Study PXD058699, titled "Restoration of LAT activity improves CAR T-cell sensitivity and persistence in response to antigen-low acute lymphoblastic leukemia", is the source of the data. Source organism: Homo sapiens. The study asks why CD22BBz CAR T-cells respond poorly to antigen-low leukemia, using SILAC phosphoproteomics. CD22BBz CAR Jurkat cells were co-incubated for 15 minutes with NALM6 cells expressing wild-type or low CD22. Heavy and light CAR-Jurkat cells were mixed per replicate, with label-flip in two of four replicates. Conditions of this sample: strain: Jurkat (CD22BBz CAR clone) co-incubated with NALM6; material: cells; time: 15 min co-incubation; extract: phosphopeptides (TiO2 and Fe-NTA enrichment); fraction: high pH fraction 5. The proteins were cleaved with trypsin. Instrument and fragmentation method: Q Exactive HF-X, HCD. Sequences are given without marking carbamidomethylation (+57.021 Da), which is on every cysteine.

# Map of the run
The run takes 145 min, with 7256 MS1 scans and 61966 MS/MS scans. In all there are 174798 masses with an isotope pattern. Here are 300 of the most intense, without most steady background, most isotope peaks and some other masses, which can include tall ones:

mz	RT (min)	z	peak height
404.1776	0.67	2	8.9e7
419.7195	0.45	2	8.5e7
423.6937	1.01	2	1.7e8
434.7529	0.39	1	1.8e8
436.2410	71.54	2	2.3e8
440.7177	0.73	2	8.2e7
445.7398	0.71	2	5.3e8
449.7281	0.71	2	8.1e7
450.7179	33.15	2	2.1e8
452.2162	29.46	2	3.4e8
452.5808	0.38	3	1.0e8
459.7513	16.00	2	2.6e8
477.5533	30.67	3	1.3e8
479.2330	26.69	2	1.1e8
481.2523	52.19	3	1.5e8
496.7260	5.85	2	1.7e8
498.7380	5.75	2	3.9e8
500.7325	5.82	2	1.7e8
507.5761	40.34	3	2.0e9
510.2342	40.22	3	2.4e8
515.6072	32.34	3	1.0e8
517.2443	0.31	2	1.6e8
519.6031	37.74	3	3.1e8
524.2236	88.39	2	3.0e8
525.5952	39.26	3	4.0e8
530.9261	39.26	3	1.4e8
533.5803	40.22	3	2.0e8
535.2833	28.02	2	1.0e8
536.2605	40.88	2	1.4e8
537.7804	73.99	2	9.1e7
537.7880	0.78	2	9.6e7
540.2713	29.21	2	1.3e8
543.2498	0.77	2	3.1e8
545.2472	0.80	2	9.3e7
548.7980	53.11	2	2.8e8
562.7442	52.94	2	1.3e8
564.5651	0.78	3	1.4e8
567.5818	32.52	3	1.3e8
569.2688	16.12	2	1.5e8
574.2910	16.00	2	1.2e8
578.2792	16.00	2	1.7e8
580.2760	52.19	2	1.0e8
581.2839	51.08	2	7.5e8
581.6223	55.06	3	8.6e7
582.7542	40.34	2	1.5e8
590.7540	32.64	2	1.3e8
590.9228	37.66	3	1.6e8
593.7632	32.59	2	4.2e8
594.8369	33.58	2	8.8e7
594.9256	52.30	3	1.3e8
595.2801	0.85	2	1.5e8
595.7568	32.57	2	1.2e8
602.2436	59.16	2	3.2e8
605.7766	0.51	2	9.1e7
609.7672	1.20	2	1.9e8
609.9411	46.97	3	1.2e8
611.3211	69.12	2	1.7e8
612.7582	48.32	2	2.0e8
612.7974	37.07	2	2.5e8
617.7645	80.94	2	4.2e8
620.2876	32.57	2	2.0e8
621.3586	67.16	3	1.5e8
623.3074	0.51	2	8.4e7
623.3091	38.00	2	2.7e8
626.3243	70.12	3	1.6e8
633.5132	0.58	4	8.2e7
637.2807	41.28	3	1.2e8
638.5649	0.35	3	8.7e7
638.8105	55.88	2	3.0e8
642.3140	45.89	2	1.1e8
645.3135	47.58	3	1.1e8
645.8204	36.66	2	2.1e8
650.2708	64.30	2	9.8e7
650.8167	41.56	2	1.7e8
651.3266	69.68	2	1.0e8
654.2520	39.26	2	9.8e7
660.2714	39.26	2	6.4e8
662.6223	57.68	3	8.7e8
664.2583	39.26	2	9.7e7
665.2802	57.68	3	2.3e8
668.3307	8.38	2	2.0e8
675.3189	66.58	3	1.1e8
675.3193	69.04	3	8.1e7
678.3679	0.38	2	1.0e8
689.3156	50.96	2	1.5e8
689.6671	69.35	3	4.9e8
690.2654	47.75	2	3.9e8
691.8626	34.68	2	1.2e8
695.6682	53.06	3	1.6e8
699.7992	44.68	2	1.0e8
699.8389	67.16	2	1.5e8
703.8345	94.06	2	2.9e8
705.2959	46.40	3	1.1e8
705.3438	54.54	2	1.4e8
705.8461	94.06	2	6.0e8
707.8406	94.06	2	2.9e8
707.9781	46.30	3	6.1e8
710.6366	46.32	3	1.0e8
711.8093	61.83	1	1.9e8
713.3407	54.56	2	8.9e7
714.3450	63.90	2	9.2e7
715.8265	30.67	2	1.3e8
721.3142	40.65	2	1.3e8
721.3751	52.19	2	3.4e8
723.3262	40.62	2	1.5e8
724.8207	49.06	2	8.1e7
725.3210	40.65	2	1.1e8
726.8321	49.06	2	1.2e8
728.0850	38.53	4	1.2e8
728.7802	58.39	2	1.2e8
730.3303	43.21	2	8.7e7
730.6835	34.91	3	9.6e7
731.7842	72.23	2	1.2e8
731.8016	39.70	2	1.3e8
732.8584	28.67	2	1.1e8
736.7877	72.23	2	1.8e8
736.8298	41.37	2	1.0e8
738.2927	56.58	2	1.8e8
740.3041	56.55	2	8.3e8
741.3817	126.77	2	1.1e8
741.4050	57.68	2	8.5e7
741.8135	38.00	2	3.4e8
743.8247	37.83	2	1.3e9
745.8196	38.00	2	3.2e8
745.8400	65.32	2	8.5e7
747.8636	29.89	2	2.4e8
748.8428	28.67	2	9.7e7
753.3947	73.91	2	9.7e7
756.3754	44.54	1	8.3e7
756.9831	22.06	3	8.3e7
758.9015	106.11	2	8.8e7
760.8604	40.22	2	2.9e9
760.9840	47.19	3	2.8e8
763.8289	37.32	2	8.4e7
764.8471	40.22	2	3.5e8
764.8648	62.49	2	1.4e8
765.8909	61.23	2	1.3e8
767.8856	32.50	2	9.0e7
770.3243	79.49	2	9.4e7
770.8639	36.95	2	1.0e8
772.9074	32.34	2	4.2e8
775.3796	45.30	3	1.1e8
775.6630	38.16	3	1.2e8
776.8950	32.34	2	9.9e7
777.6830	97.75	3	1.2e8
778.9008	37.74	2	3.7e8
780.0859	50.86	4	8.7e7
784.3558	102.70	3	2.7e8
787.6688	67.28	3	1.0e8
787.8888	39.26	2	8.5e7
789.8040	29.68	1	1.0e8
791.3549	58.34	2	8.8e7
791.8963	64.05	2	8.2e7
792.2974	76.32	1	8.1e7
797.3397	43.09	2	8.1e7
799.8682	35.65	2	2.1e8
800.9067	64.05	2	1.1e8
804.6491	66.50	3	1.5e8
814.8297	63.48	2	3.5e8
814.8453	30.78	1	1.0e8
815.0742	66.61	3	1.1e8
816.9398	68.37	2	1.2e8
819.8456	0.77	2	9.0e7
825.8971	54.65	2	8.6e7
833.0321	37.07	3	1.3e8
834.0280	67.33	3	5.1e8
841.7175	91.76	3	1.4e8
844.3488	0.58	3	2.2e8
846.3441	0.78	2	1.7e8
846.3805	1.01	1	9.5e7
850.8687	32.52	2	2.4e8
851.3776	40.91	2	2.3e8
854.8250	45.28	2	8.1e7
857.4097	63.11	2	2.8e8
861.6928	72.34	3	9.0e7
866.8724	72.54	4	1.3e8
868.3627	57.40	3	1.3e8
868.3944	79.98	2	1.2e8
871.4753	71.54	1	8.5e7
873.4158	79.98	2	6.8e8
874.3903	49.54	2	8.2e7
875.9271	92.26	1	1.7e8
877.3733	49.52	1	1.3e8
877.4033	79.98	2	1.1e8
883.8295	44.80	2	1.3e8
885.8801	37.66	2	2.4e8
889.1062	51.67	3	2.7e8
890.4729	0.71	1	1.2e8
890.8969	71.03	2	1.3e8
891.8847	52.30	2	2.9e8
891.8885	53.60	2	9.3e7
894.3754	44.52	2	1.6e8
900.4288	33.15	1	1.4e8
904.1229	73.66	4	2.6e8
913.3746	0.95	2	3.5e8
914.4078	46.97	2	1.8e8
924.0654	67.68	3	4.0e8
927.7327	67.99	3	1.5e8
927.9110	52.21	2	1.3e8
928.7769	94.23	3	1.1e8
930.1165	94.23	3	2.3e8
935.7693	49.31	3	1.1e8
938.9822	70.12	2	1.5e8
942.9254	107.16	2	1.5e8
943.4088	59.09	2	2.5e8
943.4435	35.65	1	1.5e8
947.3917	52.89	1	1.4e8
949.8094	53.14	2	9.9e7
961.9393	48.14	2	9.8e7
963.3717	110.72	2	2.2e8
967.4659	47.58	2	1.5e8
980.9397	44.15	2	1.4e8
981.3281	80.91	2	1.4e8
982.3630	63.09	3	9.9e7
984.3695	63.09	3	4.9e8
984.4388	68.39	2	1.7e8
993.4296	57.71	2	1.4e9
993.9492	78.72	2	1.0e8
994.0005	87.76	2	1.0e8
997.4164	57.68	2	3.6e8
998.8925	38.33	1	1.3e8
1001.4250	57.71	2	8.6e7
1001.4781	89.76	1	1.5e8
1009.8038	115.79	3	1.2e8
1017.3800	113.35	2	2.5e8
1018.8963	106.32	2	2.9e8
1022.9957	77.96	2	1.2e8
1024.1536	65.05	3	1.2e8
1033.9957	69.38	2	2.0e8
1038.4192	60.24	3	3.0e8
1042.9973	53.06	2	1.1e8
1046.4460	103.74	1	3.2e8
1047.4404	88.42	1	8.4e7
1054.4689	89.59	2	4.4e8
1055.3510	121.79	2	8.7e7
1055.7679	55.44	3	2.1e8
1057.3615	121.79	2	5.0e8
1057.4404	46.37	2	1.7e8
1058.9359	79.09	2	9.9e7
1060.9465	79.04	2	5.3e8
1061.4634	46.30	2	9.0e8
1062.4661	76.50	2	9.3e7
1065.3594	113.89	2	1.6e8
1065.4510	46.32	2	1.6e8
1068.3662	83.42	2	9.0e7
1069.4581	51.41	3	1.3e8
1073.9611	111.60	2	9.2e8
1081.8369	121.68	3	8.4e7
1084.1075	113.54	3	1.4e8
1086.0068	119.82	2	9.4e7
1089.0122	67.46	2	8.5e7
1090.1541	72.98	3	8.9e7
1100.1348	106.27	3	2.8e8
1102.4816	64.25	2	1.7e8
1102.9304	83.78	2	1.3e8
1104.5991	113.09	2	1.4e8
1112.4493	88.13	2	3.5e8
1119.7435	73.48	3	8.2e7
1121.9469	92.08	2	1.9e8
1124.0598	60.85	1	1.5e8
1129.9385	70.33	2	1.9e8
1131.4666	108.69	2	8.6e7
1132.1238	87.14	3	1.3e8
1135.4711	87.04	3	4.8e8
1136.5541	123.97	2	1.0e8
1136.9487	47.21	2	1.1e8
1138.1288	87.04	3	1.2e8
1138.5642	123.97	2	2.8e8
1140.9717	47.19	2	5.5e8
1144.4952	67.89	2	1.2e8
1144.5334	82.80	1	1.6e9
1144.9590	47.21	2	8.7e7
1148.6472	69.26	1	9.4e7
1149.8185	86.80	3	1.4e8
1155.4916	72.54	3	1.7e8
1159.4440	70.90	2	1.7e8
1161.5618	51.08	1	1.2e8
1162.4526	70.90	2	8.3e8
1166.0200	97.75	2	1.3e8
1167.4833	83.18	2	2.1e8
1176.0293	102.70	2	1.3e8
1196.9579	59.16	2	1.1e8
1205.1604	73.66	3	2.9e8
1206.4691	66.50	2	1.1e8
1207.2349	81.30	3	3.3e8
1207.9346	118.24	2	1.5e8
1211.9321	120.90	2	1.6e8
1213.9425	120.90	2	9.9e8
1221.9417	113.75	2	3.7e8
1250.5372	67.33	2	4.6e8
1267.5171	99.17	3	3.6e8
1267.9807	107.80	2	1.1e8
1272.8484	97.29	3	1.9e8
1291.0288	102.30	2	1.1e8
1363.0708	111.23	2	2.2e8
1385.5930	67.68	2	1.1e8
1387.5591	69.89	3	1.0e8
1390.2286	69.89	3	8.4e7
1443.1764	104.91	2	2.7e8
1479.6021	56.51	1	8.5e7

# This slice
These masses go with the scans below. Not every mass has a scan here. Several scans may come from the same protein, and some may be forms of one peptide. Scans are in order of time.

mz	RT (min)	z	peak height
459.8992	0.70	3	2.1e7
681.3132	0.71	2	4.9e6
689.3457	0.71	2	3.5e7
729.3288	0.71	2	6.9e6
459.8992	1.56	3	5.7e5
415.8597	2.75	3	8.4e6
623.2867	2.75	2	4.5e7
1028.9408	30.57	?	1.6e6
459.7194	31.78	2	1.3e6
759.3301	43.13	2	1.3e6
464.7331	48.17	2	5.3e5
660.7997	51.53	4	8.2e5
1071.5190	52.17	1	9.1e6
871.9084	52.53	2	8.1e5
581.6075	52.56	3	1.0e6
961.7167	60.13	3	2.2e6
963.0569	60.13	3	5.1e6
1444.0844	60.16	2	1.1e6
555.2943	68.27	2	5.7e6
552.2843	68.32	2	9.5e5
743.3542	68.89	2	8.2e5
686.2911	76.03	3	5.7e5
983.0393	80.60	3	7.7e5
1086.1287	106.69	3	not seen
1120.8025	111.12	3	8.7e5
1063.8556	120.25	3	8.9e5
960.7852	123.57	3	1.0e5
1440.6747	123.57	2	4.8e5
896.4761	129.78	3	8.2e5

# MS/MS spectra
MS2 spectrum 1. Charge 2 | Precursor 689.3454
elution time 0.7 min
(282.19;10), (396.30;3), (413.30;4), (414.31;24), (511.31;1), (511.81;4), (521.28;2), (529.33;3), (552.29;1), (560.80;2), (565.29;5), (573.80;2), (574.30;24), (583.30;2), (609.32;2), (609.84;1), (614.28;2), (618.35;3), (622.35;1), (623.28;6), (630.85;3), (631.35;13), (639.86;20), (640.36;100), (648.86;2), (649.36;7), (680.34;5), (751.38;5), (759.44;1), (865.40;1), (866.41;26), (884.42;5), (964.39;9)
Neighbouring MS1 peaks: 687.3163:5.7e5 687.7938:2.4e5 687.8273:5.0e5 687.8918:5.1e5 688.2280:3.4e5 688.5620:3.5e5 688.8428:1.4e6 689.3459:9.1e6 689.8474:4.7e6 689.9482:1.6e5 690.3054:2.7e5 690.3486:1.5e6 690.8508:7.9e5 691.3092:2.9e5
Annotated peaks: 414.31 = y(3) +TR[+6.0201]K[+4.0251]; 529.33 = y(4) +D; 560.80 = y(8)++; 521.28 = b(5); 964.39 = b(8) +FT[+79.9663]D; 614.28 = b(10)++ +TR[+6.0201]; 396.30 = y(3)-H2O; 759.44 = y(6)-H3PO4; 511.81 = y(8)-H3PO4++; 552.29 = y(8)-NH3++; 751.38 = b(7)-H3PO4; 866.41 = b(8)-H3PO4; 565.29 = b(10)-H3PO4++; 640.36 = precursor-H3PO4++; 680.34 = precursor-H2O++
Top candidate: AGETR[+6.0201]FT[+79.9663]DTR[+6.0201]K[+4.0251], probability 95%

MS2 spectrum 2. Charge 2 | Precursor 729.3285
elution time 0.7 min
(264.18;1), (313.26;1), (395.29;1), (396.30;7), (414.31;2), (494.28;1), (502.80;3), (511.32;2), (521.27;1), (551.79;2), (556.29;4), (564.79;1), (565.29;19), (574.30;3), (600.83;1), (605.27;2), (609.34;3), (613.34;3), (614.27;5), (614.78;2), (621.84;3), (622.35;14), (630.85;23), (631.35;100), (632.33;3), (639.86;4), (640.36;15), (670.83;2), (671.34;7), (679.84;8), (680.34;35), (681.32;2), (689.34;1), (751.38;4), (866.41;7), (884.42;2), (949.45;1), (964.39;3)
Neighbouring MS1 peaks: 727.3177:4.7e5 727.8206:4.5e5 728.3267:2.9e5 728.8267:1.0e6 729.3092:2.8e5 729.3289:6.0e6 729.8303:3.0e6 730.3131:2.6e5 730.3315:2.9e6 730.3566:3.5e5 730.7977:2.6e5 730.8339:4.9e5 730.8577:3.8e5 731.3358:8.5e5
Against scan 1, the neutral mass is about 79.97 Da heavier. Recurring here: that scan's b(5) and b(8). Shifted by that mass: that scan's y(3) to 494.28.
Annotated peaks: 313.26 = y(2) +R[+6.0201]K[+4.0251]; 494.28 = y(3) +T[+79.9663]; 521.27 = b(5); 964.39 = b(8) +FT[+79.9663]D; 396.30 = y(3)-H3PO4; 511.32 = y(4)-H3PO4; 551.79 = y(8)-H3PO4++; 751.38 = b(7)-H3PO4; 866.41 = b(8)-H3PO4; 605.27 = b(10)-H3PO4++; 680.34 = precursor-H3PO4++
Top candidate: AGETR[+6.0201]FT[+79.9663]DT[+79.9663]R[+6.0201]K[+4.0251], probability 80% / AGET[+79.9663]R[+6.0201]FTDT[+79.9663]R[+6.0201]K[+4.0251], probability 15%
The peaks do not settle the modification site.

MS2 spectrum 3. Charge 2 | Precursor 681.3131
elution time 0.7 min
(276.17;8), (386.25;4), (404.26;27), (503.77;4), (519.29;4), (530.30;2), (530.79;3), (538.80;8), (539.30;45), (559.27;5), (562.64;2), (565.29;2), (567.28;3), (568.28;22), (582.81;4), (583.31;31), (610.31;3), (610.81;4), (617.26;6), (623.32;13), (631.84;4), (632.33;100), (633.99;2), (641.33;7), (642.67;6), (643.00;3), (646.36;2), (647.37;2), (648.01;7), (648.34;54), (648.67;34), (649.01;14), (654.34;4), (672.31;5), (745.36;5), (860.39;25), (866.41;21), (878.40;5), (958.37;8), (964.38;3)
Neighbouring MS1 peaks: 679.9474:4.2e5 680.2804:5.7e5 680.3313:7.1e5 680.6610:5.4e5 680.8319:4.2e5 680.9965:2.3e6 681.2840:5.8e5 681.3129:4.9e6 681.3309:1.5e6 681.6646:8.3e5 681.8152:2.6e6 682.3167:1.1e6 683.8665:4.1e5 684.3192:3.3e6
Annotated peaks: 404.26 = y(3) +TRK; 519.29 = y(4) +D; 958.37 = b(8); 386.25 = y(3)-H2O; 503.77 = y(8)-H3PO4++; 745.36 = b(7)-H3PO4; 860.39 = b(8)-H3PO4; 559.27 = b(10)-H3PO4++; 632.33 = precursor-H3PO4++; 672.31 = precursor-H2O++
Top candidate: AGETRFT[+79.9663]DTRK, probability 55% / AGET[+79.9663]RFTDTRK, probability 35%
The peaks do not settle the modification site.

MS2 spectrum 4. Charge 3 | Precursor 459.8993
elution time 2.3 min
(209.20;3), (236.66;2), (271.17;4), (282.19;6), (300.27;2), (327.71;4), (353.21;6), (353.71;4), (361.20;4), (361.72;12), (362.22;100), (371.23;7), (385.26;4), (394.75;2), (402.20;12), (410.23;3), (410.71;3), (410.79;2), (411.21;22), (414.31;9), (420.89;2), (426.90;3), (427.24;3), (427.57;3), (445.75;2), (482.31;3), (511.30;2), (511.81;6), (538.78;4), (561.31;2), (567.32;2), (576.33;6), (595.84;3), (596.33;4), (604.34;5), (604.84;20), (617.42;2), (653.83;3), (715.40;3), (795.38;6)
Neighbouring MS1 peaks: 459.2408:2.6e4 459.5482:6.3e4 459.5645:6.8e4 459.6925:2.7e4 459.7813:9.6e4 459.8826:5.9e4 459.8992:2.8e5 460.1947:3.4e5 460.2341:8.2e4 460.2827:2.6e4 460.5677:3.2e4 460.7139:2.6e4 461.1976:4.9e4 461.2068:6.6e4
Annotated peaks: 414.31 = y(3) +TR[+6.0201]K[+4.0251]; 653.83 = y(10)++; 511.81 = y(8)-H3PO4++; 576.33 = y(9)-H3PO4++; 604.84 = y(10)-H3PO4++; 427.24 = precursor-H3PO4+++
Top candidate: AGETR[+6.0201]FT[+79.9663]DTR[+6.0201]K[+4.0251], probability 50% / AGET[+79.9663]R[+6.0201]FTDTR[+6.0201]K[+4.0251], probability 35% / other, probability 15%
The peaks do not settle the modification site.

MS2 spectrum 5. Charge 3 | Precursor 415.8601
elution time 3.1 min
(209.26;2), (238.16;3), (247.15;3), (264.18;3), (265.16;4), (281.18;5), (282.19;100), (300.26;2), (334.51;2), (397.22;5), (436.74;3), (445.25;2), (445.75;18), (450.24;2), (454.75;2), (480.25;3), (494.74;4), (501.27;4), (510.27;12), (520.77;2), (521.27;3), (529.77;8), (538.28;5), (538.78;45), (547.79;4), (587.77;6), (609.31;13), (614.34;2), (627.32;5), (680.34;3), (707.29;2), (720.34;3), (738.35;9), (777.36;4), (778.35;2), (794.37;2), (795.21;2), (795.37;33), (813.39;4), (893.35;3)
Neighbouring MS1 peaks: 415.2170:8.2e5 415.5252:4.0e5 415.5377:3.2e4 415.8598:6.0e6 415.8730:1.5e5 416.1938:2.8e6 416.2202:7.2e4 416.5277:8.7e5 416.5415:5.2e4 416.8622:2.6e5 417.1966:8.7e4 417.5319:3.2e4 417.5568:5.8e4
Compared with scan 1, the neutral mass is about 132.12 Da lighter. Shared peaks include scan 1's b(5). Moved by the same mass, divided by the ion's charge: that scan's y(3) to 282.19 (y(2) here), y(4) to 397.22 (y(3) here), y(8)++ to 494.74 (y(7)++ here).
Annotated peaks: 282.19 = y(2) +TR[+6.0201]; 397.22 = y(3) +D; 494.74 = y(7)++; 587.77 = y(9)++ +GE; 521.27 = b(5); 264.18 = y(2)-H2O; 265.16 = y(2)-NH3; 480.25 = y(4)-H3PO4; 627.32 = y(5)-H3PO4; 707.29 = y(5)-H2O; 445.75 = y(7)-H3PO4++; 510.27 = y(8)-H3PO4++; 538.78 = y(9)-H3PO4++; 450.24 = int. GETR[+6.0201]
Top candidate: AGETR[+6.0201]FT[+79.9663]DTR[+6.0201], probability 95% / AGET[+79.9663]R[+6.0201]FTDTR[+6.0201], probability 5%
The peaks do not settle the modification site.

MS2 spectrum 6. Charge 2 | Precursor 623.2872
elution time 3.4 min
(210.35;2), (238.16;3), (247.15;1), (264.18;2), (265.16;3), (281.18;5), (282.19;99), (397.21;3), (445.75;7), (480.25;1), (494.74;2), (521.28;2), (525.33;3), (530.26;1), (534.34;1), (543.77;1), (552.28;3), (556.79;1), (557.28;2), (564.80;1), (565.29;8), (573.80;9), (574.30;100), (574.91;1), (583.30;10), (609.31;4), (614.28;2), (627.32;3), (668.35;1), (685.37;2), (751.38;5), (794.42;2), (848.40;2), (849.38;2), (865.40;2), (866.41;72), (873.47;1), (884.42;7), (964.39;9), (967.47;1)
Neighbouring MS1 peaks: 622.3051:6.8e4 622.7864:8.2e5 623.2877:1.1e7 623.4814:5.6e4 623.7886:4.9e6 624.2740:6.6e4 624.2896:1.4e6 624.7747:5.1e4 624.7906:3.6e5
Same neutral mass as scan 5, in a different charge state and at about the same time. Shared peaks include that scan's b(5), y(2), y(3) and y(7)++.
Annotated peaks: 282.19 = y(2) +TR[+6.0201]; 397.21 = y(3) +D; 494.74 = y(7)++; 521.28 = b(5); 668.35 = b(6) +F; 964.39 = b(8) +T[+79.9663]D; 264.18 = y(2)-H2O; 265.16 = y(2)-NH3; 480.25 = y(4)-H3PO4; 627.32 = y(5)-H3PO4; 445.75 = y(7)-H3PO4++; 751.38 = b(7)-H3PO4; 866.41 = b(8)-H3PO4; 967.47 = b(9)-H3PO4; 574.30 = precursor-H3PO4++; 614.28 = precursor-H2O++
Top candidate: AGETR[+6.0201]FT[+79.9663]DTR[+6.0201], probability 99%

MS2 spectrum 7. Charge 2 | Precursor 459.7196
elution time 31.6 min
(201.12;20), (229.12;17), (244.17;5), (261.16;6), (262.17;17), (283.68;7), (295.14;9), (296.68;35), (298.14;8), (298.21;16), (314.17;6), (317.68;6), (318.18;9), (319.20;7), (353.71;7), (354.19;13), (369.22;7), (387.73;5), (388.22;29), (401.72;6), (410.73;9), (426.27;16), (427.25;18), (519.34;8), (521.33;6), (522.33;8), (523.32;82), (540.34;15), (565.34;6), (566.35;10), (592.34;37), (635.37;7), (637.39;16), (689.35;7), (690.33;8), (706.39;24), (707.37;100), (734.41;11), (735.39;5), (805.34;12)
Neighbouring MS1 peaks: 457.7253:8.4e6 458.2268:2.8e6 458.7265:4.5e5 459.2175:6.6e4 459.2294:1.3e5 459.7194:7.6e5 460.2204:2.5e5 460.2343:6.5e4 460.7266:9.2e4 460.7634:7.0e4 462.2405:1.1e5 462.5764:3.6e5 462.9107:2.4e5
Annotated peaks: none made
Top candidate: no confident match

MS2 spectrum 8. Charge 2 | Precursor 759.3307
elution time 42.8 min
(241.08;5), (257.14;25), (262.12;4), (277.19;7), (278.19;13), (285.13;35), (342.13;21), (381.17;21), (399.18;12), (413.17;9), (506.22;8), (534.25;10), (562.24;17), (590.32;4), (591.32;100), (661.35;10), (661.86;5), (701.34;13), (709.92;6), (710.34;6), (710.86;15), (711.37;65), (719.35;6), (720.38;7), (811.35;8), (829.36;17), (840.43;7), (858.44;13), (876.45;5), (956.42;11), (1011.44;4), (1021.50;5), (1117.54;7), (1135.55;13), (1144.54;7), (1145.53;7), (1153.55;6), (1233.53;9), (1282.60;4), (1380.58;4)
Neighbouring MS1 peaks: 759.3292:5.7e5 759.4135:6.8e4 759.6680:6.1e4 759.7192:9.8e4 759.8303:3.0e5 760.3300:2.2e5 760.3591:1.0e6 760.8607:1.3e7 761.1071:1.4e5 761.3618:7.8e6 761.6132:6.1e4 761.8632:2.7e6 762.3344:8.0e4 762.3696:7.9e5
Annotated peaks: 591.32 = y(5); 956.42 = y(8) +PST[+79.9663]; 1233.53 = y(10) +NY; 1380.58 = y(11) +F; 285.13 = b(2) +HF; 399.18 = b(3) +N; 562.24 = b(4) +Y; 858.44 = y(8)-H3PO4; 1021.50 = y(9)-H3PO4; 1135.55 = y(10)-H3PO4; 381.17 = b(3)-H2O; 829.36 = b(7)-H3PO4; 257.14 = a(2); 534.25 = a(4); 710.34 = precursor-H3PO4++; 262.12 = int. FN
Top candidate: HFNYPST[+79.9663]PPSER[+6.0201], probability 65% / HFNYPS[+79.9663]TPPSER[+6.0201], probability 20% / other, probability 15%
The peaks do not settle the modification site.

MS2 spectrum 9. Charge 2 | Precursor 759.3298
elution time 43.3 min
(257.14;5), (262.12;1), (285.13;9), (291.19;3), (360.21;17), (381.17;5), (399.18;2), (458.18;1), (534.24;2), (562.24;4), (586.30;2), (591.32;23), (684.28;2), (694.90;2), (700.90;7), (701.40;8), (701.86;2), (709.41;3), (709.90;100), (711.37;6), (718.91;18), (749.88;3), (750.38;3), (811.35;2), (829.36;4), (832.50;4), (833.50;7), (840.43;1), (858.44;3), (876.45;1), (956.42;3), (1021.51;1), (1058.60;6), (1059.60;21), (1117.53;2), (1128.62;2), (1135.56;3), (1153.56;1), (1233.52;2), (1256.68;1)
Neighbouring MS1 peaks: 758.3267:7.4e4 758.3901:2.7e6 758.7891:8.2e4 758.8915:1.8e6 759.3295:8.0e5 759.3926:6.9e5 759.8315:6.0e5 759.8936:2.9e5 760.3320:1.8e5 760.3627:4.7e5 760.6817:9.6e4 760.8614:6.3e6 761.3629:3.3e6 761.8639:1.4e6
Annotated peaks: 591.32 = y(5); 956.42 = y(8) +PST[+79.9663]; 1233.52 = y(10) +NY; 285.13 = b(2) +HF; 399.18 = b(3) +N; 562.24 = b(4) +Y; 858.44 = y(8)-H3PO4; 1021.51 = y(9)-H3PO4; 1135.56 = y(10)-H3PO4; 381.17 = b(3)-H2O; 829.36 = b(7)-H3PO4; 257.14 = a(2); 534.24 = a(4)
Top candidate: HFNYPST[+79.9663]PPSER[+6.0201], probability 55% / HFNYPS[+79.9663]TPPSER[+6.0201], probability 25% / other, probability 20%
The peaks do not settle the modification site.

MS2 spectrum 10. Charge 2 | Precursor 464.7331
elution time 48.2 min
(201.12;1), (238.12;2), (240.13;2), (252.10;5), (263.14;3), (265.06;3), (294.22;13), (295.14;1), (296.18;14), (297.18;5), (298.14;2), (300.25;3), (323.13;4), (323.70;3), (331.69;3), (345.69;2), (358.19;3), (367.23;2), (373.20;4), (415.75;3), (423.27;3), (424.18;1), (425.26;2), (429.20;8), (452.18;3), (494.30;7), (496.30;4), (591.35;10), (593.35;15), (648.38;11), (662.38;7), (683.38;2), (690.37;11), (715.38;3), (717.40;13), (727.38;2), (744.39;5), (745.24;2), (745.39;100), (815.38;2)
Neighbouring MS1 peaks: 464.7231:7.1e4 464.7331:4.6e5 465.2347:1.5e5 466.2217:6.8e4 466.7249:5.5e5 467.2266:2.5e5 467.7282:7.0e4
Annotated peaks: 294.22 = y(2) +LR[+6.0201]; 423.27 = y(3) +E; 494.30 = y(4) +A; 591.35 = y(5) +P; 296.18 = y(5)++; 648.38 = y(6) +G; 815.38 = y(7) +S[+79.9663]; 717.40 = y(7)-H3PO4; 240.13 = b(3)-H3PO4; 415.75 = precursor-H3PO4++; 298.14 = int. PAE
Top candidate: LS[+79.9663]GPAELR[+6.0201], probability 99%

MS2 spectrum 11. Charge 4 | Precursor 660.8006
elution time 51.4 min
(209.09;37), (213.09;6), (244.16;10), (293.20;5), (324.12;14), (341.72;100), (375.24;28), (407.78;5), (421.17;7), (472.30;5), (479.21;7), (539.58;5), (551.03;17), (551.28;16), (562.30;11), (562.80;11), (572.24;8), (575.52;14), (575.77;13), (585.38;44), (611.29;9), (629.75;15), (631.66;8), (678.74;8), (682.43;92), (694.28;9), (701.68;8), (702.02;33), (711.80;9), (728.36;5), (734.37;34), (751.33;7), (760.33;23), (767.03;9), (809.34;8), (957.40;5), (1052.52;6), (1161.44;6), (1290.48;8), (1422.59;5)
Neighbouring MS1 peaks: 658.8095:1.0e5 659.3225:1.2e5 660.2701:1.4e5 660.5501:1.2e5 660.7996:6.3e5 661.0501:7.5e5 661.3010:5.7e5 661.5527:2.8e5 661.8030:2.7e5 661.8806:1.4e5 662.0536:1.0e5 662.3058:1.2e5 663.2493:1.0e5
Annotated peaks: 375.24 = y(3) +PPR[+6.0201]; 585.38 = y(5) +PL; 293.20 = y(5)++; 682.43 = y(6) +P; 341.72 = y(6)++; 407.78 = y(7)++ +K[+4.0251]; 472.30 = y(8)++ +E; 767.03 = y(20)+++; 575.52 = y(20)++++; 1052.52 = y(19)-H3PO4++; 209.09 = b(2)-H2O; 324.12 = b(3)-H2O; 421.17 = b(4)-H2O; 213.09 = int. PD; 575.77 = y(20)++++ isotope
Top candidate: EPDPPDDR[+6.0201]DAS[+79.9663]DGEDEK[+4.0251]PPLPPR[+6.0201], probability 90%

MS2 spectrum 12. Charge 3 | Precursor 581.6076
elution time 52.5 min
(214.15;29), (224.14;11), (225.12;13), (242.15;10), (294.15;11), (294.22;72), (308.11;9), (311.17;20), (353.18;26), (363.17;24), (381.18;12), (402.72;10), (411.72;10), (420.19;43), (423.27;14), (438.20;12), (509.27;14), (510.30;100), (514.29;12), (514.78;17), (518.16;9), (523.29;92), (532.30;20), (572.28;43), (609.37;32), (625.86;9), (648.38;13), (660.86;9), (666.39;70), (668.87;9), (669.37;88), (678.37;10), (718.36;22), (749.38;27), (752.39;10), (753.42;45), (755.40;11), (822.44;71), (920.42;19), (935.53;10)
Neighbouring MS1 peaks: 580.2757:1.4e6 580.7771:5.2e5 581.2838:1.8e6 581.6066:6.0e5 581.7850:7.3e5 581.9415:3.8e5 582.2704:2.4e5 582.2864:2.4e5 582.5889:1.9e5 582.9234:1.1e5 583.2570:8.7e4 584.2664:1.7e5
Compared with scan 10, the neutral mass is about 814.35 Da heavier. Recurring here: that scan's y(2), y(3) and y(6).
Annotated peaks: 294.22 = y(2) +LR[+6.0201]; 423.27 = y(3) +E; 648.38 = y(6) +GPA; 718.36 = y(13)++; 308.11 = b(2) +FC; 625.86 = y(12)-H3PO4++; 669.37 = y(13)-H3PO4++; 749.38 = y(14)-H3PO4++
Top candidate: FCSNSGR[+6.0201]LS[+79.9663]GPAELR[+6.0201], probability 70% / FCSNS[+79.9663]GR[+6.0201]LSGPAELR[+6.0201], probability 15% / other, probability 15%
The peaks do not settle the modification site.

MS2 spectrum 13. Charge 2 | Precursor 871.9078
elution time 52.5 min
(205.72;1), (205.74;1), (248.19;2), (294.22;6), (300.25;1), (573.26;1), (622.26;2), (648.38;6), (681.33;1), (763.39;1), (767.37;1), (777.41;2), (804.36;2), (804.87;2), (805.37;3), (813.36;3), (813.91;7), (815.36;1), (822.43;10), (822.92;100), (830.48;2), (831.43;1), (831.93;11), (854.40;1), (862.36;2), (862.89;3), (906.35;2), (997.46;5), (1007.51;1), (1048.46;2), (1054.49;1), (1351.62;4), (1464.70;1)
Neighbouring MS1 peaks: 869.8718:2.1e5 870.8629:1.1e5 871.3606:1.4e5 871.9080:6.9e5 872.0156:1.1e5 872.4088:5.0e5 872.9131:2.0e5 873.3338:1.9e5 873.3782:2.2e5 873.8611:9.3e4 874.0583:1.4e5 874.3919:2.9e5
Annotated peaks: 294.22 = y(2) +LR[+6.0201]; 648.38 = y(6); 815.36 = b(7); 830.48 = y(8)-H3PO4; 997.46 = b(9)-H3PO4; 1054.49 = b(10)-H3PO4; 1351.62 = b(13)-H3PO4; 1464.70 = b(14)-H3PO4; 822.92 = precursor-H3PO4++; 862.89 = precursor-H2O++
Top candidate: FCSNSGR[+6.0201]LS[+79.9663]GPAELR[+6.0201], probability 80% / FCS[+79.9663]NSGR[+6.0201]LSGPAELR[+6.0201], probability 5% / other, probability 15%
The peaks do not settle the modification site.

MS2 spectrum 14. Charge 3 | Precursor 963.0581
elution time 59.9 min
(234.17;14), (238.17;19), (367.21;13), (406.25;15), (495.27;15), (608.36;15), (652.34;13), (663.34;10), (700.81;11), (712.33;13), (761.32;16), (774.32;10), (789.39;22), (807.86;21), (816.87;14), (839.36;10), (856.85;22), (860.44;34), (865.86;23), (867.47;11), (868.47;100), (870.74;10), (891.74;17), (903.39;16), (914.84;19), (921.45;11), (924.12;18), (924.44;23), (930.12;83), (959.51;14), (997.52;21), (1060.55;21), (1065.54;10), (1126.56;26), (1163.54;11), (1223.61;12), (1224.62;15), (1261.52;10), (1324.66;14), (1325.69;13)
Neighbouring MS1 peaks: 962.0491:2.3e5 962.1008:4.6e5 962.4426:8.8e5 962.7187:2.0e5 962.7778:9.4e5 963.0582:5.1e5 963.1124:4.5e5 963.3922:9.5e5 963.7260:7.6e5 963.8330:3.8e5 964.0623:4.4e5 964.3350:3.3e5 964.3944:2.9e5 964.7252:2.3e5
Annotated peaks: 238.17 = y(2) +SK[+4.0251]; 367.21 = y(3) +E; 495.27 = y(4) +Q; 608.36 = y(5) +L; 868.47 = y(7) +PY; 997.52 = y(8) +E; 1126.56 = y(9) +E; 921.45 = b(8)
Top candidate: LPQQDHTTTT[+79.9663]DS[+79.9663]EM[+15.9949]EEPYLQESK[+4.0251], probability 35% / LPQQDHTTT[+79.9663]TDS[+79.9663]EM[+15.9949]EEPYLQESK[+4.0251], probability 30% / LPQQDHTTT[+79.9663]T[+79.9663]DSEM[+15.9949]EEPYLQESK[+4.0251], probability 10% / other, probability 25%
The peaks do not settle the modification site.

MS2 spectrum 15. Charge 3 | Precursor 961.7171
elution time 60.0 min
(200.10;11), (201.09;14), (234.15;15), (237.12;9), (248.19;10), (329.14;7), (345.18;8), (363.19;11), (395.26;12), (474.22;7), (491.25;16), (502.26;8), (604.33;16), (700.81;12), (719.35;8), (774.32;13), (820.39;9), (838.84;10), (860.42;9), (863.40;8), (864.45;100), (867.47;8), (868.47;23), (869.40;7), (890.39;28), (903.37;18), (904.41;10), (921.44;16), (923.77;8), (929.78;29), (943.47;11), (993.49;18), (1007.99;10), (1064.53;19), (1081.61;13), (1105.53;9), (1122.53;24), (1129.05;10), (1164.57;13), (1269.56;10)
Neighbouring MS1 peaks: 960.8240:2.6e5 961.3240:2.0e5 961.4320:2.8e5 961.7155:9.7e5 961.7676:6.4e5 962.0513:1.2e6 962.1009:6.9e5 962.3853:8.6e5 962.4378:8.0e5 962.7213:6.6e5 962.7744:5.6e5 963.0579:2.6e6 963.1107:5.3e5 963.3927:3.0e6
Annotated peaks: 234.15 = y(2) +SK; 363.19 = y(3) +E; 491.25 = y(4) +Q; 604.33 = y(5) +L; 864.45 = y(7) +PY; 993.49 = y(8) +E; 1122.53 = y(9) +E; 1269.56 = y(10) +M[+15.9949]; 719.35 = b(6); 820.39 = b(7) +T; 921.44 = b(8) +T; 345.18 = y(3)-H2O; 474.22 = y(4)-NH3; 237.12 = y(4)-H2O++; 904.41 = b(8)-NH3; 1105.53 = b(10)-H3PO4; 502.26 = int. PYLQ
Top candidate: LPQQDHTTTT[+79.9663]DS[+79.9663]EM[+15.9949]EEPYLQESK, probability 45% / LPQQDHTTT[+79.9663]TDS[+79.9663]EM[+15.9949]EEPYLQESK, probability 45%
The peaks do not settle the modification site.

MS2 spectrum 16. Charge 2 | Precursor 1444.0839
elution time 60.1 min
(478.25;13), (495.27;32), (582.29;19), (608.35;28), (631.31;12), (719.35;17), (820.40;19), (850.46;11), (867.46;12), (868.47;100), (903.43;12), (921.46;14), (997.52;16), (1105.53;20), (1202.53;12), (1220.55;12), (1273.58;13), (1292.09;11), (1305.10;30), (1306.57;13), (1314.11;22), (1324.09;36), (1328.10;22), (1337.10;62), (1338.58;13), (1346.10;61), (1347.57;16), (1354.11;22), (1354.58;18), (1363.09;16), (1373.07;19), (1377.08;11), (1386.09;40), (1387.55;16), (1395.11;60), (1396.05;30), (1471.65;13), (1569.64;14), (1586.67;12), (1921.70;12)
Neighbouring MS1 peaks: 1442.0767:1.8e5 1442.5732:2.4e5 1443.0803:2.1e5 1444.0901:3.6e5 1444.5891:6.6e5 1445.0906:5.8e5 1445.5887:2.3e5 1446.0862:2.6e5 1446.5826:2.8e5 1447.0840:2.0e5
Annotated peaks: 495.27 = y(4); 608.35 = y(5) +L; 868.47 = y(7) +PY; 997.52 = y(8) +E; 1273.58 = y(10) +M[+15.9949]E; 1569.64 = y(12) +S[+79.9663]E; 1387.55 = y(22)++; 582.29 = b(5); 719.35 = b(6) +H; 820.40 = b(7) +T; 921.46 = b(8) +T; 478.25 = y(4)-NH3; 850.46 = y(7)-H2O; 1471.65 = y(12)-H3PO4; 1586.67 = y(13)-H3PO4; 903.43 = b(8)-H2O; 1105.53 = b(10)-H3PO4; 1220.55 = b(11)-H3PO4; 1921.70 = b(16)-H3PO4; 1395.11 = precursor-H3PO4++; 631.31 = int. PYLQE
Top candidate: LPQQDHTTTT[+79.9663]DS[+79.9663]EM[+15.9949]EEPYLQESK[+4.0251], probability 40% / LPQQDHTTT[+79.9663]TDS[+79.9663]EM[+15.9949]EEPYLQESK[+4.0251], probability 30% / LPQQDHTT[+79.9663]TTDS[+79.9663]EM[+15.9949]EEPYLQESK[+4.0251], probability 25%
The peaks do not settle the modification site.

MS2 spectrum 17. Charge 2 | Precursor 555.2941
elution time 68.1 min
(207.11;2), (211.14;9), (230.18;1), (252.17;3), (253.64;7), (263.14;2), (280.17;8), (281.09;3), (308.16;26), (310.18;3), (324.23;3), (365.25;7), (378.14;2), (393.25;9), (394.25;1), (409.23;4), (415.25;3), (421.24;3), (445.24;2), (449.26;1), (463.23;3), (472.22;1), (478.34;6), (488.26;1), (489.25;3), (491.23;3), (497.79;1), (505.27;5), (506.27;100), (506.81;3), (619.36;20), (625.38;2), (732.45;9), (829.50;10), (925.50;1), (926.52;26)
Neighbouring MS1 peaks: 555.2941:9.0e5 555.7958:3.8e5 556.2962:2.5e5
Annotated peaks: 409.23 = y(5); 506.27 = y(6) +P; 253.64 = y(6)++; 619.36 = y(7) +L; 310.18 = y(7)++; 732.45 = y(8) +L; 829.50 = y(9) +P; 415.25 = y(9)++; 281.09 = b(2) +LS[+79.9663]; 378.14 = b(3) +P; 491.23 = b(4) +L; 489.25 = y(6)-NH3; 280.17 = b(3)-H3PO4; 393.25 = b(4)-H3PO4; 463.23 = a(4); 211.14 = int. PL; 324.23 = int. PLL
Top candidate: LS[+79.9663]PLLPGGGGR[+6.0201], probability 99%

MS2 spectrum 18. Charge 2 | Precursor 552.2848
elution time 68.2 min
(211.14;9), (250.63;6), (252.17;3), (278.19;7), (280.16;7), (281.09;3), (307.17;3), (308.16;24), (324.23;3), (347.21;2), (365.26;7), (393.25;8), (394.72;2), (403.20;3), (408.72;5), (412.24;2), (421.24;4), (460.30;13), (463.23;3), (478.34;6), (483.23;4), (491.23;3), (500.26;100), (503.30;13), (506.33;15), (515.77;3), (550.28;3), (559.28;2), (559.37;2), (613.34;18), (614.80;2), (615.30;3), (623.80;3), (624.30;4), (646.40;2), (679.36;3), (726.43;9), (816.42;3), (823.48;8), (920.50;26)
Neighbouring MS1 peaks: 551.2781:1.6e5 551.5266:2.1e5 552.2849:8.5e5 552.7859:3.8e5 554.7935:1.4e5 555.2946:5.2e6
Relative to scan 17, the neutral mass is about 6.02 Da lighter. The peaks in common include scan 17's b(2) and b(4). Shifted by that mass, divided by the ion's charge: scan 17's y(5) to 403.20, y(6) to 500.26, y(6)++ to 250.63, y(7) to 613.34, y(7)++ to 307.17.
Annotated peaks: 403.20 = y(5); 500.26 = y(6) +P; 250.63 = y(6)++; 613.34 = y(7) +L; 307.17 = y(7)++; 726.43 = y(8) +L; 823.48 = y(9) +P; 412.24 = y(9)++; 281.09 = b(2) +LS[+79.9663]; 491.23 = b(4) +PL; 483.23 = y(6)-NH3; 280.16 = b(3)-H3PO4; 393.25 = b(4)-H3PO4; 506.33 = b(5)-H3PO4; 463.23 = a(4); 503.30 = precursor-H3PO4++; 211.14 = int. PL; 324.23 = int. PLL
Top candidate: LS[+79.9663]PLLPGGGGR, probability 99%

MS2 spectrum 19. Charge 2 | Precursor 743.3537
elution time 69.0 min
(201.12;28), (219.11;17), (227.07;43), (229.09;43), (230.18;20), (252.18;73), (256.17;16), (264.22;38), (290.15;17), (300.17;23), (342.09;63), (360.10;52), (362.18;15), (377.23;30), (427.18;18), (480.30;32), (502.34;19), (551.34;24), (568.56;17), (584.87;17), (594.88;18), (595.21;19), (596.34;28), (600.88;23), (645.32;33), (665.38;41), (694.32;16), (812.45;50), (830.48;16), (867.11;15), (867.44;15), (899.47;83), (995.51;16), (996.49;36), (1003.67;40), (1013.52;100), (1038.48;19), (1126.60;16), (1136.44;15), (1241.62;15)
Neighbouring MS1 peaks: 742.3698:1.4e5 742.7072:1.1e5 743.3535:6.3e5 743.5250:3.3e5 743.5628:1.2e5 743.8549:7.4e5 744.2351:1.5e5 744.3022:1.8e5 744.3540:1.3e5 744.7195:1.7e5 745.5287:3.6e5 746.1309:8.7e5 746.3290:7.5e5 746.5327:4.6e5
Annotated peaks: 264.22 = y(2) +LK[+4.0251]; 480.30 = y(4) +TD; 551.34 = y(5) +A; 665.38 = y(6) +N; 812.45 = y(7) +F; 899.47 = y(8) +S; 1013.52 = y(9) +N; 1126.60 = y(10) +L; 1241.62 = y(11) +D; 360.10 = b(3) +EDD; 995.51 = y(9)-H2O; 996.49 = y(9)-NH3; 227.07 = b(2)-H2O; 342.09 = b(3)-H2O
Top candidate: EDDLNSFNATDLK[+4.0251], probability 99%

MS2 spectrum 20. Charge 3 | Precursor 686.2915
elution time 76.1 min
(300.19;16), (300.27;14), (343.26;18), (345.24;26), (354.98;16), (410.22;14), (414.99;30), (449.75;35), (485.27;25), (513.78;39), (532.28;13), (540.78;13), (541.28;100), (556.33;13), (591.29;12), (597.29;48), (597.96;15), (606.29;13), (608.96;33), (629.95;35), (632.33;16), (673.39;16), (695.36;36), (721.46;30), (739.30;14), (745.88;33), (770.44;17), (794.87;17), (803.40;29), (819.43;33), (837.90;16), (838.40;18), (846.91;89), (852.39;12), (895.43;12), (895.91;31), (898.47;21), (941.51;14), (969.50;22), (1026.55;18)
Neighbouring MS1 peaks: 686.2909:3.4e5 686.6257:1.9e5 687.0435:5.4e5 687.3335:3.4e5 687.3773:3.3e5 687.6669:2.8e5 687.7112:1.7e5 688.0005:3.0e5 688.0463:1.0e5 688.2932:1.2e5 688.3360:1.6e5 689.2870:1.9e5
Annotated peaks: 343.26 = y(2) +R[+6.0201]R[+6.0201]; 541.28 = y(8)++; 532.28 = y(8)-H2O++; 632.33 = y(10)-H3PO4++; 794.87 = y(13)-H3PO4++; 852.39 = y(14)-H3PO4++; 895.91 = y(15)-H3PO4++; 739.30 = int. PPWDQD
Top candidate: APSDTGS[+79.9663]LS[+79.9663]PPWDQDR[+6.0201]R[+6.0201], probability 45% / APSDT[+79.9663]GSLS[+79.9663]PPWDQDR[+6.0201]R[+6.0201], probability 40% / other, probability 15%
The peaks do not settle the modification site.

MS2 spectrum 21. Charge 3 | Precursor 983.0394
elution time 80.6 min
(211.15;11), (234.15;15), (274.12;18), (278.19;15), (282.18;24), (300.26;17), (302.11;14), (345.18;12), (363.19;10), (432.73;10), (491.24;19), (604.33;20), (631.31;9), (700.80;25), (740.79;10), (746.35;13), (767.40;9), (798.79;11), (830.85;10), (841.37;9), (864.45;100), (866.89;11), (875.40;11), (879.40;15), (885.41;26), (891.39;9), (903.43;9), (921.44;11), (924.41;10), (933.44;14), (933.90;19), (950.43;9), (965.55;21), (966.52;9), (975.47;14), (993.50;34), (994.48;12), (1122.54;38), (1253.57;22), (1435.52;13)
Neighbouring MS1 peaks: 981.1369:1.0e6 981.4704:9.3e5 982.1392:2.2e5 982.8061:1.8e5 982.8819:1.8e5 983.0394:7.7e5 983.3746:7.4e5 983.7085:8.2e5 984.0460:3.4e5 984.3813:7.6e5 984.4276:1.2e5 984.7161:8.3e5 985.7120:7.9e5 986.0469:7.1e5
Annotated peaks: 234.15 = y(2) +SK; 363.19 = y(3) +E; 491.24 = y(4) +Q; 604.33 = y(5) +L; 767.40 = y(6) +Y; 864.45 = y(7) +P; 432.73 = y(7)++; 993.50 = y(8) +E; 1122.54 = y(9) +E; 1253.57 = y(10) +M; 211.15 = b(2) +LP; 921.44 = b(8); 345.18 = y(3)-H2O; 975.47 = y(8)-H2O; 903.43 = b(8)-H2O; 798.79 = b(13)-H3PO4++; 631.31 = int. PYLQE
Top candidate: LPQQDHTTT[+79.9663]T[+79.9663]DS[+79.9663]EMEEPYLQESK, probability 30% / LPQQDHT[+79.9663]TT[+79.9663]TDS[+79.9663]EMEEPYLQESK, probability 15% / LPQQDHT[+79.9663]TTT[+79.9663]DS[+79.9663]EMEEPYLQESK, probability 10% / LPQQDHT[+79.9663]TT[+79.9663]T[+79.9663]DSEMEEPYLQESK, probability 10% / other, probability 35%
The peaks do not settle the modification site.

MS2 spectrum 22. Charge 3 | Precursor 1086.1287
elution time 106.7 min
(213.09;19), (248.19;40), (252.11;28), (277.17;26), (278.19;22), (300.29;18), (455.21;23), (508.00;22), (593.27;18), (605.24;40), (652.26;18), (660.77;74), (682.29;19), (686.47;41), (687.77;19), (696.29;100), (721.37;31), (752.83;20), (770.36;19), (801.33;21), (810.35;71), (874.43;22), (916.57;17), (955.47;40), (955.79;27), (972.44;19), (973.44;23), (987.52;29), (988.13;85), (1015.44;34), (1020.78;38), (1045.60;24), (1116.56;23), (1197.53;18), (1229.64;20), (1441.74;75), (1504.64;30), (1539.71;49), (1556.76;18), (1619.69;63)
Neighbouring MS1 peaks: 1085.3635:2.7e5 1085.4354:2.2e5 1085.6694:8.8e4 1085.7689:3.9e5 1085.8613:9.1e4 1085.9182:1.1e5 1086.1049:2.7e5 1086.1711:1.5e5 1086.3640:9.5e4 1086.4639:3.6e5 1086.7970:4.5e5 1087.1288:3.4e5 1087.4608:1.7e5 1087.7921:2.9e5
Annotated peaks: 252.11 = b(2) +NH; 605.24 = b(5) +SEH; 660.77 = b(11)++; 696.29 = b(12)++ +A; 1504.64 = b(13) +L; 752.83 = b(13)++; 1619.69 = b(14) +D; 810.35 = b(14)++; 593.27 = y(5)-H3PO4; 1539.71 = y(13)-H3PO4; 770.36 = y(13)-H3PO4++; 652.26 = b(11)-NH3++; 687.77 = b(12)-NH3++; 801.33 = b(14)-H2O++; 213.09 = int. DP; 455.21 = int. PDIE
Top candidate: NHSEHPLCSEEALDPDIELS[+79.9663]LVS[+79.9663]EEDK[+4.0251], probability 90%

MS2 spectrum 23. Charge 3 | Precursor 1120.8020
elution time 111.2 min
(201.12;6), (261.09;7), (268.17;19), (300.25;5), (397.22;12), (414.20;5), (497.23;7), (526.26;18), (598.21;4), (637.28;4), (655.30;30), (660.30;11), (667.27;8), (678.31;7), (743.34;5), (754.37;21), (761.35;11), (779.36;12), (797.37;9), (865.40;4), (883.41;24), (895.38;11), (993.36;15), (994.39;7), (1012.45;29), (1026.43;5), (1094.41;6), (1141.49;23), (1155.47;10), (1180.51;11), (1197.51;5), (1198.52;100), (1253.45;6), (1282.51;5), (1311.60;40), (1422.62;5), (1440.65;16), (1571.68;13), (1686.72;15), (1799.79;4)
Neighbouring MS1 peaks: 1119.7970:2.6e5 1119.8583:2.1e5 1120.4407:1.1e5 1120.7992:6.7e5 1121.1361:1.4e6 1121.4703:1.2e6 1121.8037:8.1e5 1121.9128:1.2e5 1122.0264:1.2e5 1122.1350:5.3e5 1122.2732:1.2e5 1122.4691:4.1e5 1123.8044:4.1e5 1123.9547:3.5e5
Annotated peaks: 268.17 = y(2) +SR[+6.0201]; 397.22 = y(3) +E; 526.26 = y(4) +E; 655.30 = y(5) +E; 754.37 = y(6) +V; 883.41 = y(7) +E; 1012.45 = y(8) +E; 1141.49 = y(9) +E; 1198.52 = y(10) +G; 1311.60 = y(11) +L; 1440.65 = y(12) +E; 1571.68 = y(13) +M; 1686.72 = y(14) +D; 1799.79 = y(15) +L; 1282.51 = y(22)++; 201.12 = b(2) +SI; 797.37 = b(8); 865.40 = y(7)-H2O; 1180.51 = y(10)-H2O; 414.20 = b(5)-H2O; 678.31 = b(7)-H2O; 779.36 = b(8)-H2O; 261.09 = int. ME
Top candidate: SISGSTYTPS[+79.9663]EAGNELDMELGEEEVEEESR[+6.0201], probability 90%

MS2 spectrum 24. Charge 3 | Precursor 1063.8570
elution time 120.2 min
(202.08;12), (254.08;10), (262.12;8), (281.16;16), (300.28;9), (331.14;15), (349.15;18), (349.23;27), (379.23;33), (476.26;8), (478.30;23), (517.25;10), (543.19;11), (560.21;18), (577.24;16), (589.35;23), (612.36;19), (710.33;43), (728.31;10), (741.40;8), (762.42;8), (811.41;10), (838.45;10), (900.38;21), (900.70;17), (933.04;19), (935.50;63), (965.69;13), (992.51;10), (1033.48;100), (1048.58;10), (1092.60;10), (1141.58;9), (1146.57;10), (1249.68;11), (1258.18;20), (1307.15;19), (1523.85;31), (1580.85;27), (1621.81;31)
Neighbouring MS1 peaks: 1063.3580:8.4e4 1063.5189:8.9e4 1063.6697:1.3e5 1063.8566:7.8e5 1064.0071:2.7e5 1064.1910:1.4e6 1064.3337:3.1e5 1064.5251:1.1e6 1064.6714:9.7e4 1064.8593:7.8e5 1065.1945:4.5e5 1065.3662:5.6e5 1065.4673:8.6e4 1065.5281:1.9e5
Annotated peaks: 349.23 = y(3) +PAR[+6.0201]; 710.33 = y(6) +PPS[+79.9663]; 1033.48 = y(9) +PPE; 517.25 = y(9)++; 1146.57 = y(10) +L; 1621.81 = y(14); 811.41 = y(14)++; 1141.58 = y(20)++; 1307.15 = y(23)++ +PAY; 202.08 = b(2) +NS; 349.15 = b(3) +F; 577.24 = b(5) +NN; 612.36 = y(6)-H3PO4; 741.40 = y(7)-H3PO4; 838.45 = y(8)-H3PO4; 935.50 = y(9)-H3PO4; 1048.58 = y(10)-H3PO4; 1523.85 = y(14)-H3PO4; 762.42 = y(14)-H3PO4++; 1092.60 = y(20)-H3PO4++; 1258.18 = y(23)-H3PO4++; 331.14 = b(3)-H2O; 560.21 = b(5)-NH3; 728.31 = b(7)-NH3; 262.12 = int. FN; 476.26 = int. PHQL; 589.35 = int. PHQLL
Top candidate: NSFNNPAYYVLEGVPHQLLPPEPPS[+79.9663]PAR[+6.0201], probability 90%

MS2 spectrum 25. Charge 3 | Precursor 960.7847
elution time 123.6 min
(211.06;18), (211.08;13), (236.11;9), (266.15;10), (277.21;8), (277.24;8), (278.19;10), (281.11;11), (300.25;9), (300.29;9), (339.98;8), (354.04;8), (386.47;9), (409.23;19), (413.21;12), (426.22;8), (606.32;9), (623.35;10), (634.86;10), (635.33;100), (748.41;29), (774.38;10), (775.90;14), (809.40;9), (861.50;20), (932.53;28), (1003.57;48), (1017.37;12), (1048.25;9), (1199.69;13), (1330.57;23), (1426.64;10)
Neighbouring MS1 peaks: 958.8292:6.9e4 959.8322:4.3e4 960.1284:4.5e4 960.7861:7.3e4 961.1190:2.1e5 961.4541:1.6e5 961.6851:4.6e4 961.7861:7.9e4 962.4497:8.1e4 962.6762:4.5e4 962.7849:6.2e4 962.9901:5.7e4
Annotated peaks: 278.19 = y(2) +PR[+6.0201]; 409.23 = y(3) +M; 635.33 = y(5) +PE; 748.41 = y(6) +I; 861.50 = y(7) +L; 932.53 = y(8) +A; 1003.57 = y(9) +A; 1199.69 = y(11) +PV; 775.90 = y(14)++ +PSS[+79.9663]; 413.21 = b(4); 623.35 = b(6) +PL; 1330.57 = b(13); 634.86 = y(12)-H3PO4++; 606.32 = b(6)-NH3
Top candidate: LQGNPLGEAS[+79.9663]PDAPSS[+79.9663]PVAALIPEMPR[+6.0201], probability 85% / other, probability 15%

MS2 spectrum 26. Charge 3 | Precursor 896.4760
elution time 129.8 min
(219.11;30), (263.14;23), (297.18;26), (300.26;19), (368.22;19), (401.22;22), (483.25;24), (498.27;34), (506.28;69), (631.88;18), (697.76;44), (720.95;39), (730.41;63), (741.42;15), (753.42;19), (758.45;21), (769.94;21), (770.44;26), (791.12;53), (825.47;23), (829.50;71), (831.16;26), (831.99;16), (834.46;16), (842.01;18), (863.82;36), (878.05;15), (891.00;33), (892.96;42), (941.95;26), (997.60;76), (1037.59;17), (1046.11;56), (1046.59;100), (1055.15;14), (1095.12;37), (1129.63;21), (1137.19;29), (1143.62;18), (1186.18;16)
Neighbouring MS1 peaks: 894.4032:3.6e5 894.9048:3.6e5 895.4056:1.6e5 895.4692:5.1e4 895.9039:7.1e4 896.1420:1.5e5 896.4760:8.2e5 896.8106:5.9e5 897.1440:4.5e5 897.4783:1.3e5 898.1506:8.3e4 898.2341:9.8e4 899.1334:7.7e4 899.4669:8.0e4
Annotated peaks: 506.28 = y(6); 829.50 = y(9) +PLL; 741.42 = y(14)++; 769.94 = y(15)++ +G; 834.46 = y(16)++ +E; 891.00 = y(17)++ +L; 1046.59 = y(20)++ +PTL; 1095.12 = y(21)++ +P; 219.11 = b(2) +AF; 720.95 = y(15)-H3PO4++; 842.01 = y(17)-H3PO4++; 997.60 = y(20)-H3PO4++; 1037.59 = y(20)-H2O++; 1129.63 = y(22)-H3PO4++; 401.22 = b(4)-H3PO4; 498.27 = b(5)-H3PO4; 863.82 = precursor-H3PO4+++; 770.44 = y(15)++ isotope
Top candidate: AFLS[+79.9663]PPTLLEGPLR[+6.0201]LS[+79.9663]PLLPGGGGR[+6.0201], probability 90%

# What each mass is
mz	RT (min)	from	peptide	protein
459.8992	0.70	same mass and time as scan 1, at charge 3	AGETR[+6.0201]FT[+79.9663]DTR[+6.0201]K[+4.0251]	EEF2
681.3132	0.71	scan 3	AGETRFT[+79.9663]DTRK (site uncertain)	EEF2
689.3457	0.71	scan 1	AGETR[+6.0201]FT[+79.9663]DTR[+6.0201]K[+4.0251]	EEF2
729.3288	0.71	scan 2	AGETR[+6.0201]FT[+79.9663]DT[+79.9663]R[+6.0201]K[+4.0251] (site uncertain)	EEF2
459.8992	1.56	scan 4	AGETR[+6.0201]FT[+79.9663]DTR[+6.0201]K[+4.0251] (site uncertain)	EEF2
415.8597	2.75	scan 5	AGETR[+6.0201]FT[+79.9663]DTR[+6.0201] (site uncertain)	EEF2
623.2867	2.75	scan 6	AGETR[+6.0201]FT[+79.9663]DTR[+6.0201]	EEF2
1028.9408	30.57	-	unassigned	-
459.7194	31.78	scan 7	unassigned	-
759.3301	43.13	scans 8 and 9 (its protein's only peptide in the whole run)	HFNYPST[+79.9663]PPSER[+6.0201] (site uncertain)	BRIP1 (rests on one peptide)
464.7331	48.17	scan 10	LS[+79.9663]GPAELR[+6.0201]	MIA2 (or a close relative)
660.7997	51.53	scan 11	EPDPPDDR[+6.0201]DAS[+79.9663]DGEDEK[+4.0251]PPLPPR[+6.0201]	INPPL1
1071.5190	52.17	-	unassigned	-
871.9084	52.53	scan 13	FCSNSGR[+6.0201]LS[+79.9663]GPAELR[+6.0201] (site uncertain)	MIA2
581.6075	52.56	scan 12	FCSNSGR[+6.0201]LS[+79.9663]GPAELR[+6.0201] (site uncertain)	MIA2
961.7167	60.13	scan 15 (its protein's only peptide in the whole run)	LPQQDHTTTT[+79.9663]DS[+79.9663]EM[+15.9949]EEPYLQESK (site uncertain)	PHC2 (rests on one peptide)
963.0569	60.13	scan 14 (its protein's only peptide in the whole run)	LPQQDHTTTT[+79.9663]DS[+79.9663]EM[+15.9949]EEPYLQESK[+4.0251] (only a guess)	PHC2, if the peptide is right (rests on one peptide)
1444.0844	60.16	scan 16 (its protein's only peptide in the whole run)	LPQQDHTTTT[+79.9663]DS[+79.9663]EM[+15.9949]EEPYLQESK[+4.0251] (site uncertain)	PHC2 (rests on one peptide)
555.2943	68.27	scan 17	LS[+79.9663]PLLPGGGGR[+6.0201]	MIA2
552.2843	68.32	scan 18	LS[+79.9663]PLLPGGGGR	MIA2
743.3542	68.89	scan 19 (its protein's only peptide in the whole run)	EDDLNSFNATDLK[+4.0251]	LTA4H (rests on one peptide)
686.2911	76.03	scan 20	APSDTGS[+79.9663]LS[+79.9663]PPWDQDR[+6.0201]R[+6.0201] (site uncertain)	MIA2
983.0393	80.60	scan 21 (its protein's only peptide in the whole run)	LPQQDHTTT[+79.9663]T[+79.9663]DS[+79.9663]EMEEPYLQESK (only a guess)	PHC2, if the peptide is right (rests on one peptide)
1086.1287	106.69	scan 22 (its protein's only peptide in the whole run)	NHSEHPLCSEEALDPDIELS[+79.9663]LVS[+79.9663]EEDK[+4.0251]	BRIP1 (rests on one peptide)
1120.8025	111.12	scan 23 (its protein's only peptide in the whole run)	SISGSTYTPS[+79.9663]EAGNELDMELGEEEVEEESR[+6.0201]	MAF1 (rests on one peptide)
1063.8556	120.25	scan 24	NSFNNPAYYVLEGVPHQLLPPEPPS[+79.9663]PAR[+6.0201]	INPPL1
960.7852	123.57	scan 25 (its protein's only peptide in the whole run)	LQGNPLGEAS[+79.9663]PDAPSS[+79.9663]PVAALIPEMPR[+6.0201]	PIDD1 (rests on one peptide)
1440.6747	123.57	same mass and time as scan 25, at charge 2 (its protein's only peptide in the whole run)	LQGNPLGEAS[+79.9663]PDAPSS[+79.9663]PVAALIPEMPR[+6.0201]	PIDD1 (rests on one peptide)
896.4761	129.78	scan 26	AFLS[+79.9663]PPTLLEGPLR[+6.0201]LS[+79.9663]PLLPGGGGR[+6.0201]	MIA2

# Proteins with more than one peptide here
- Scans 1, 2, 3, 4, 5 and 6: 2 peptides of Elongation factor 2 (EEF2, P13639). These scans cover residues 51-61 of its 858 residues.
- Scans 8 and 22: 2 peptides of Fanconi anemia group J protein (BRIP1, Q9BX63). These scans cover residues 107-118 and 1087-1113 of its 1249 residues. Scan 9 may belong here too.
- Scans 10, 12, 13, 17, 18, 20 and 26: 5 peptides of Melanoma inhibitory activity protein 2 (MIA2, Q96PC5). These scans cover residues 1141-1165, 1196-1212 and 1235-1249 of its 1412 residues. 1 of the peptides could also come from a close relative.
- Scans 11 and 24: 2 peptides of Phosphatidylinositol 3,4,5-trisphosphate 5-phosphatase 2 (INPPL1, O15357). These scans cover residues 122-144 and 979-1006 of its 1258 residues.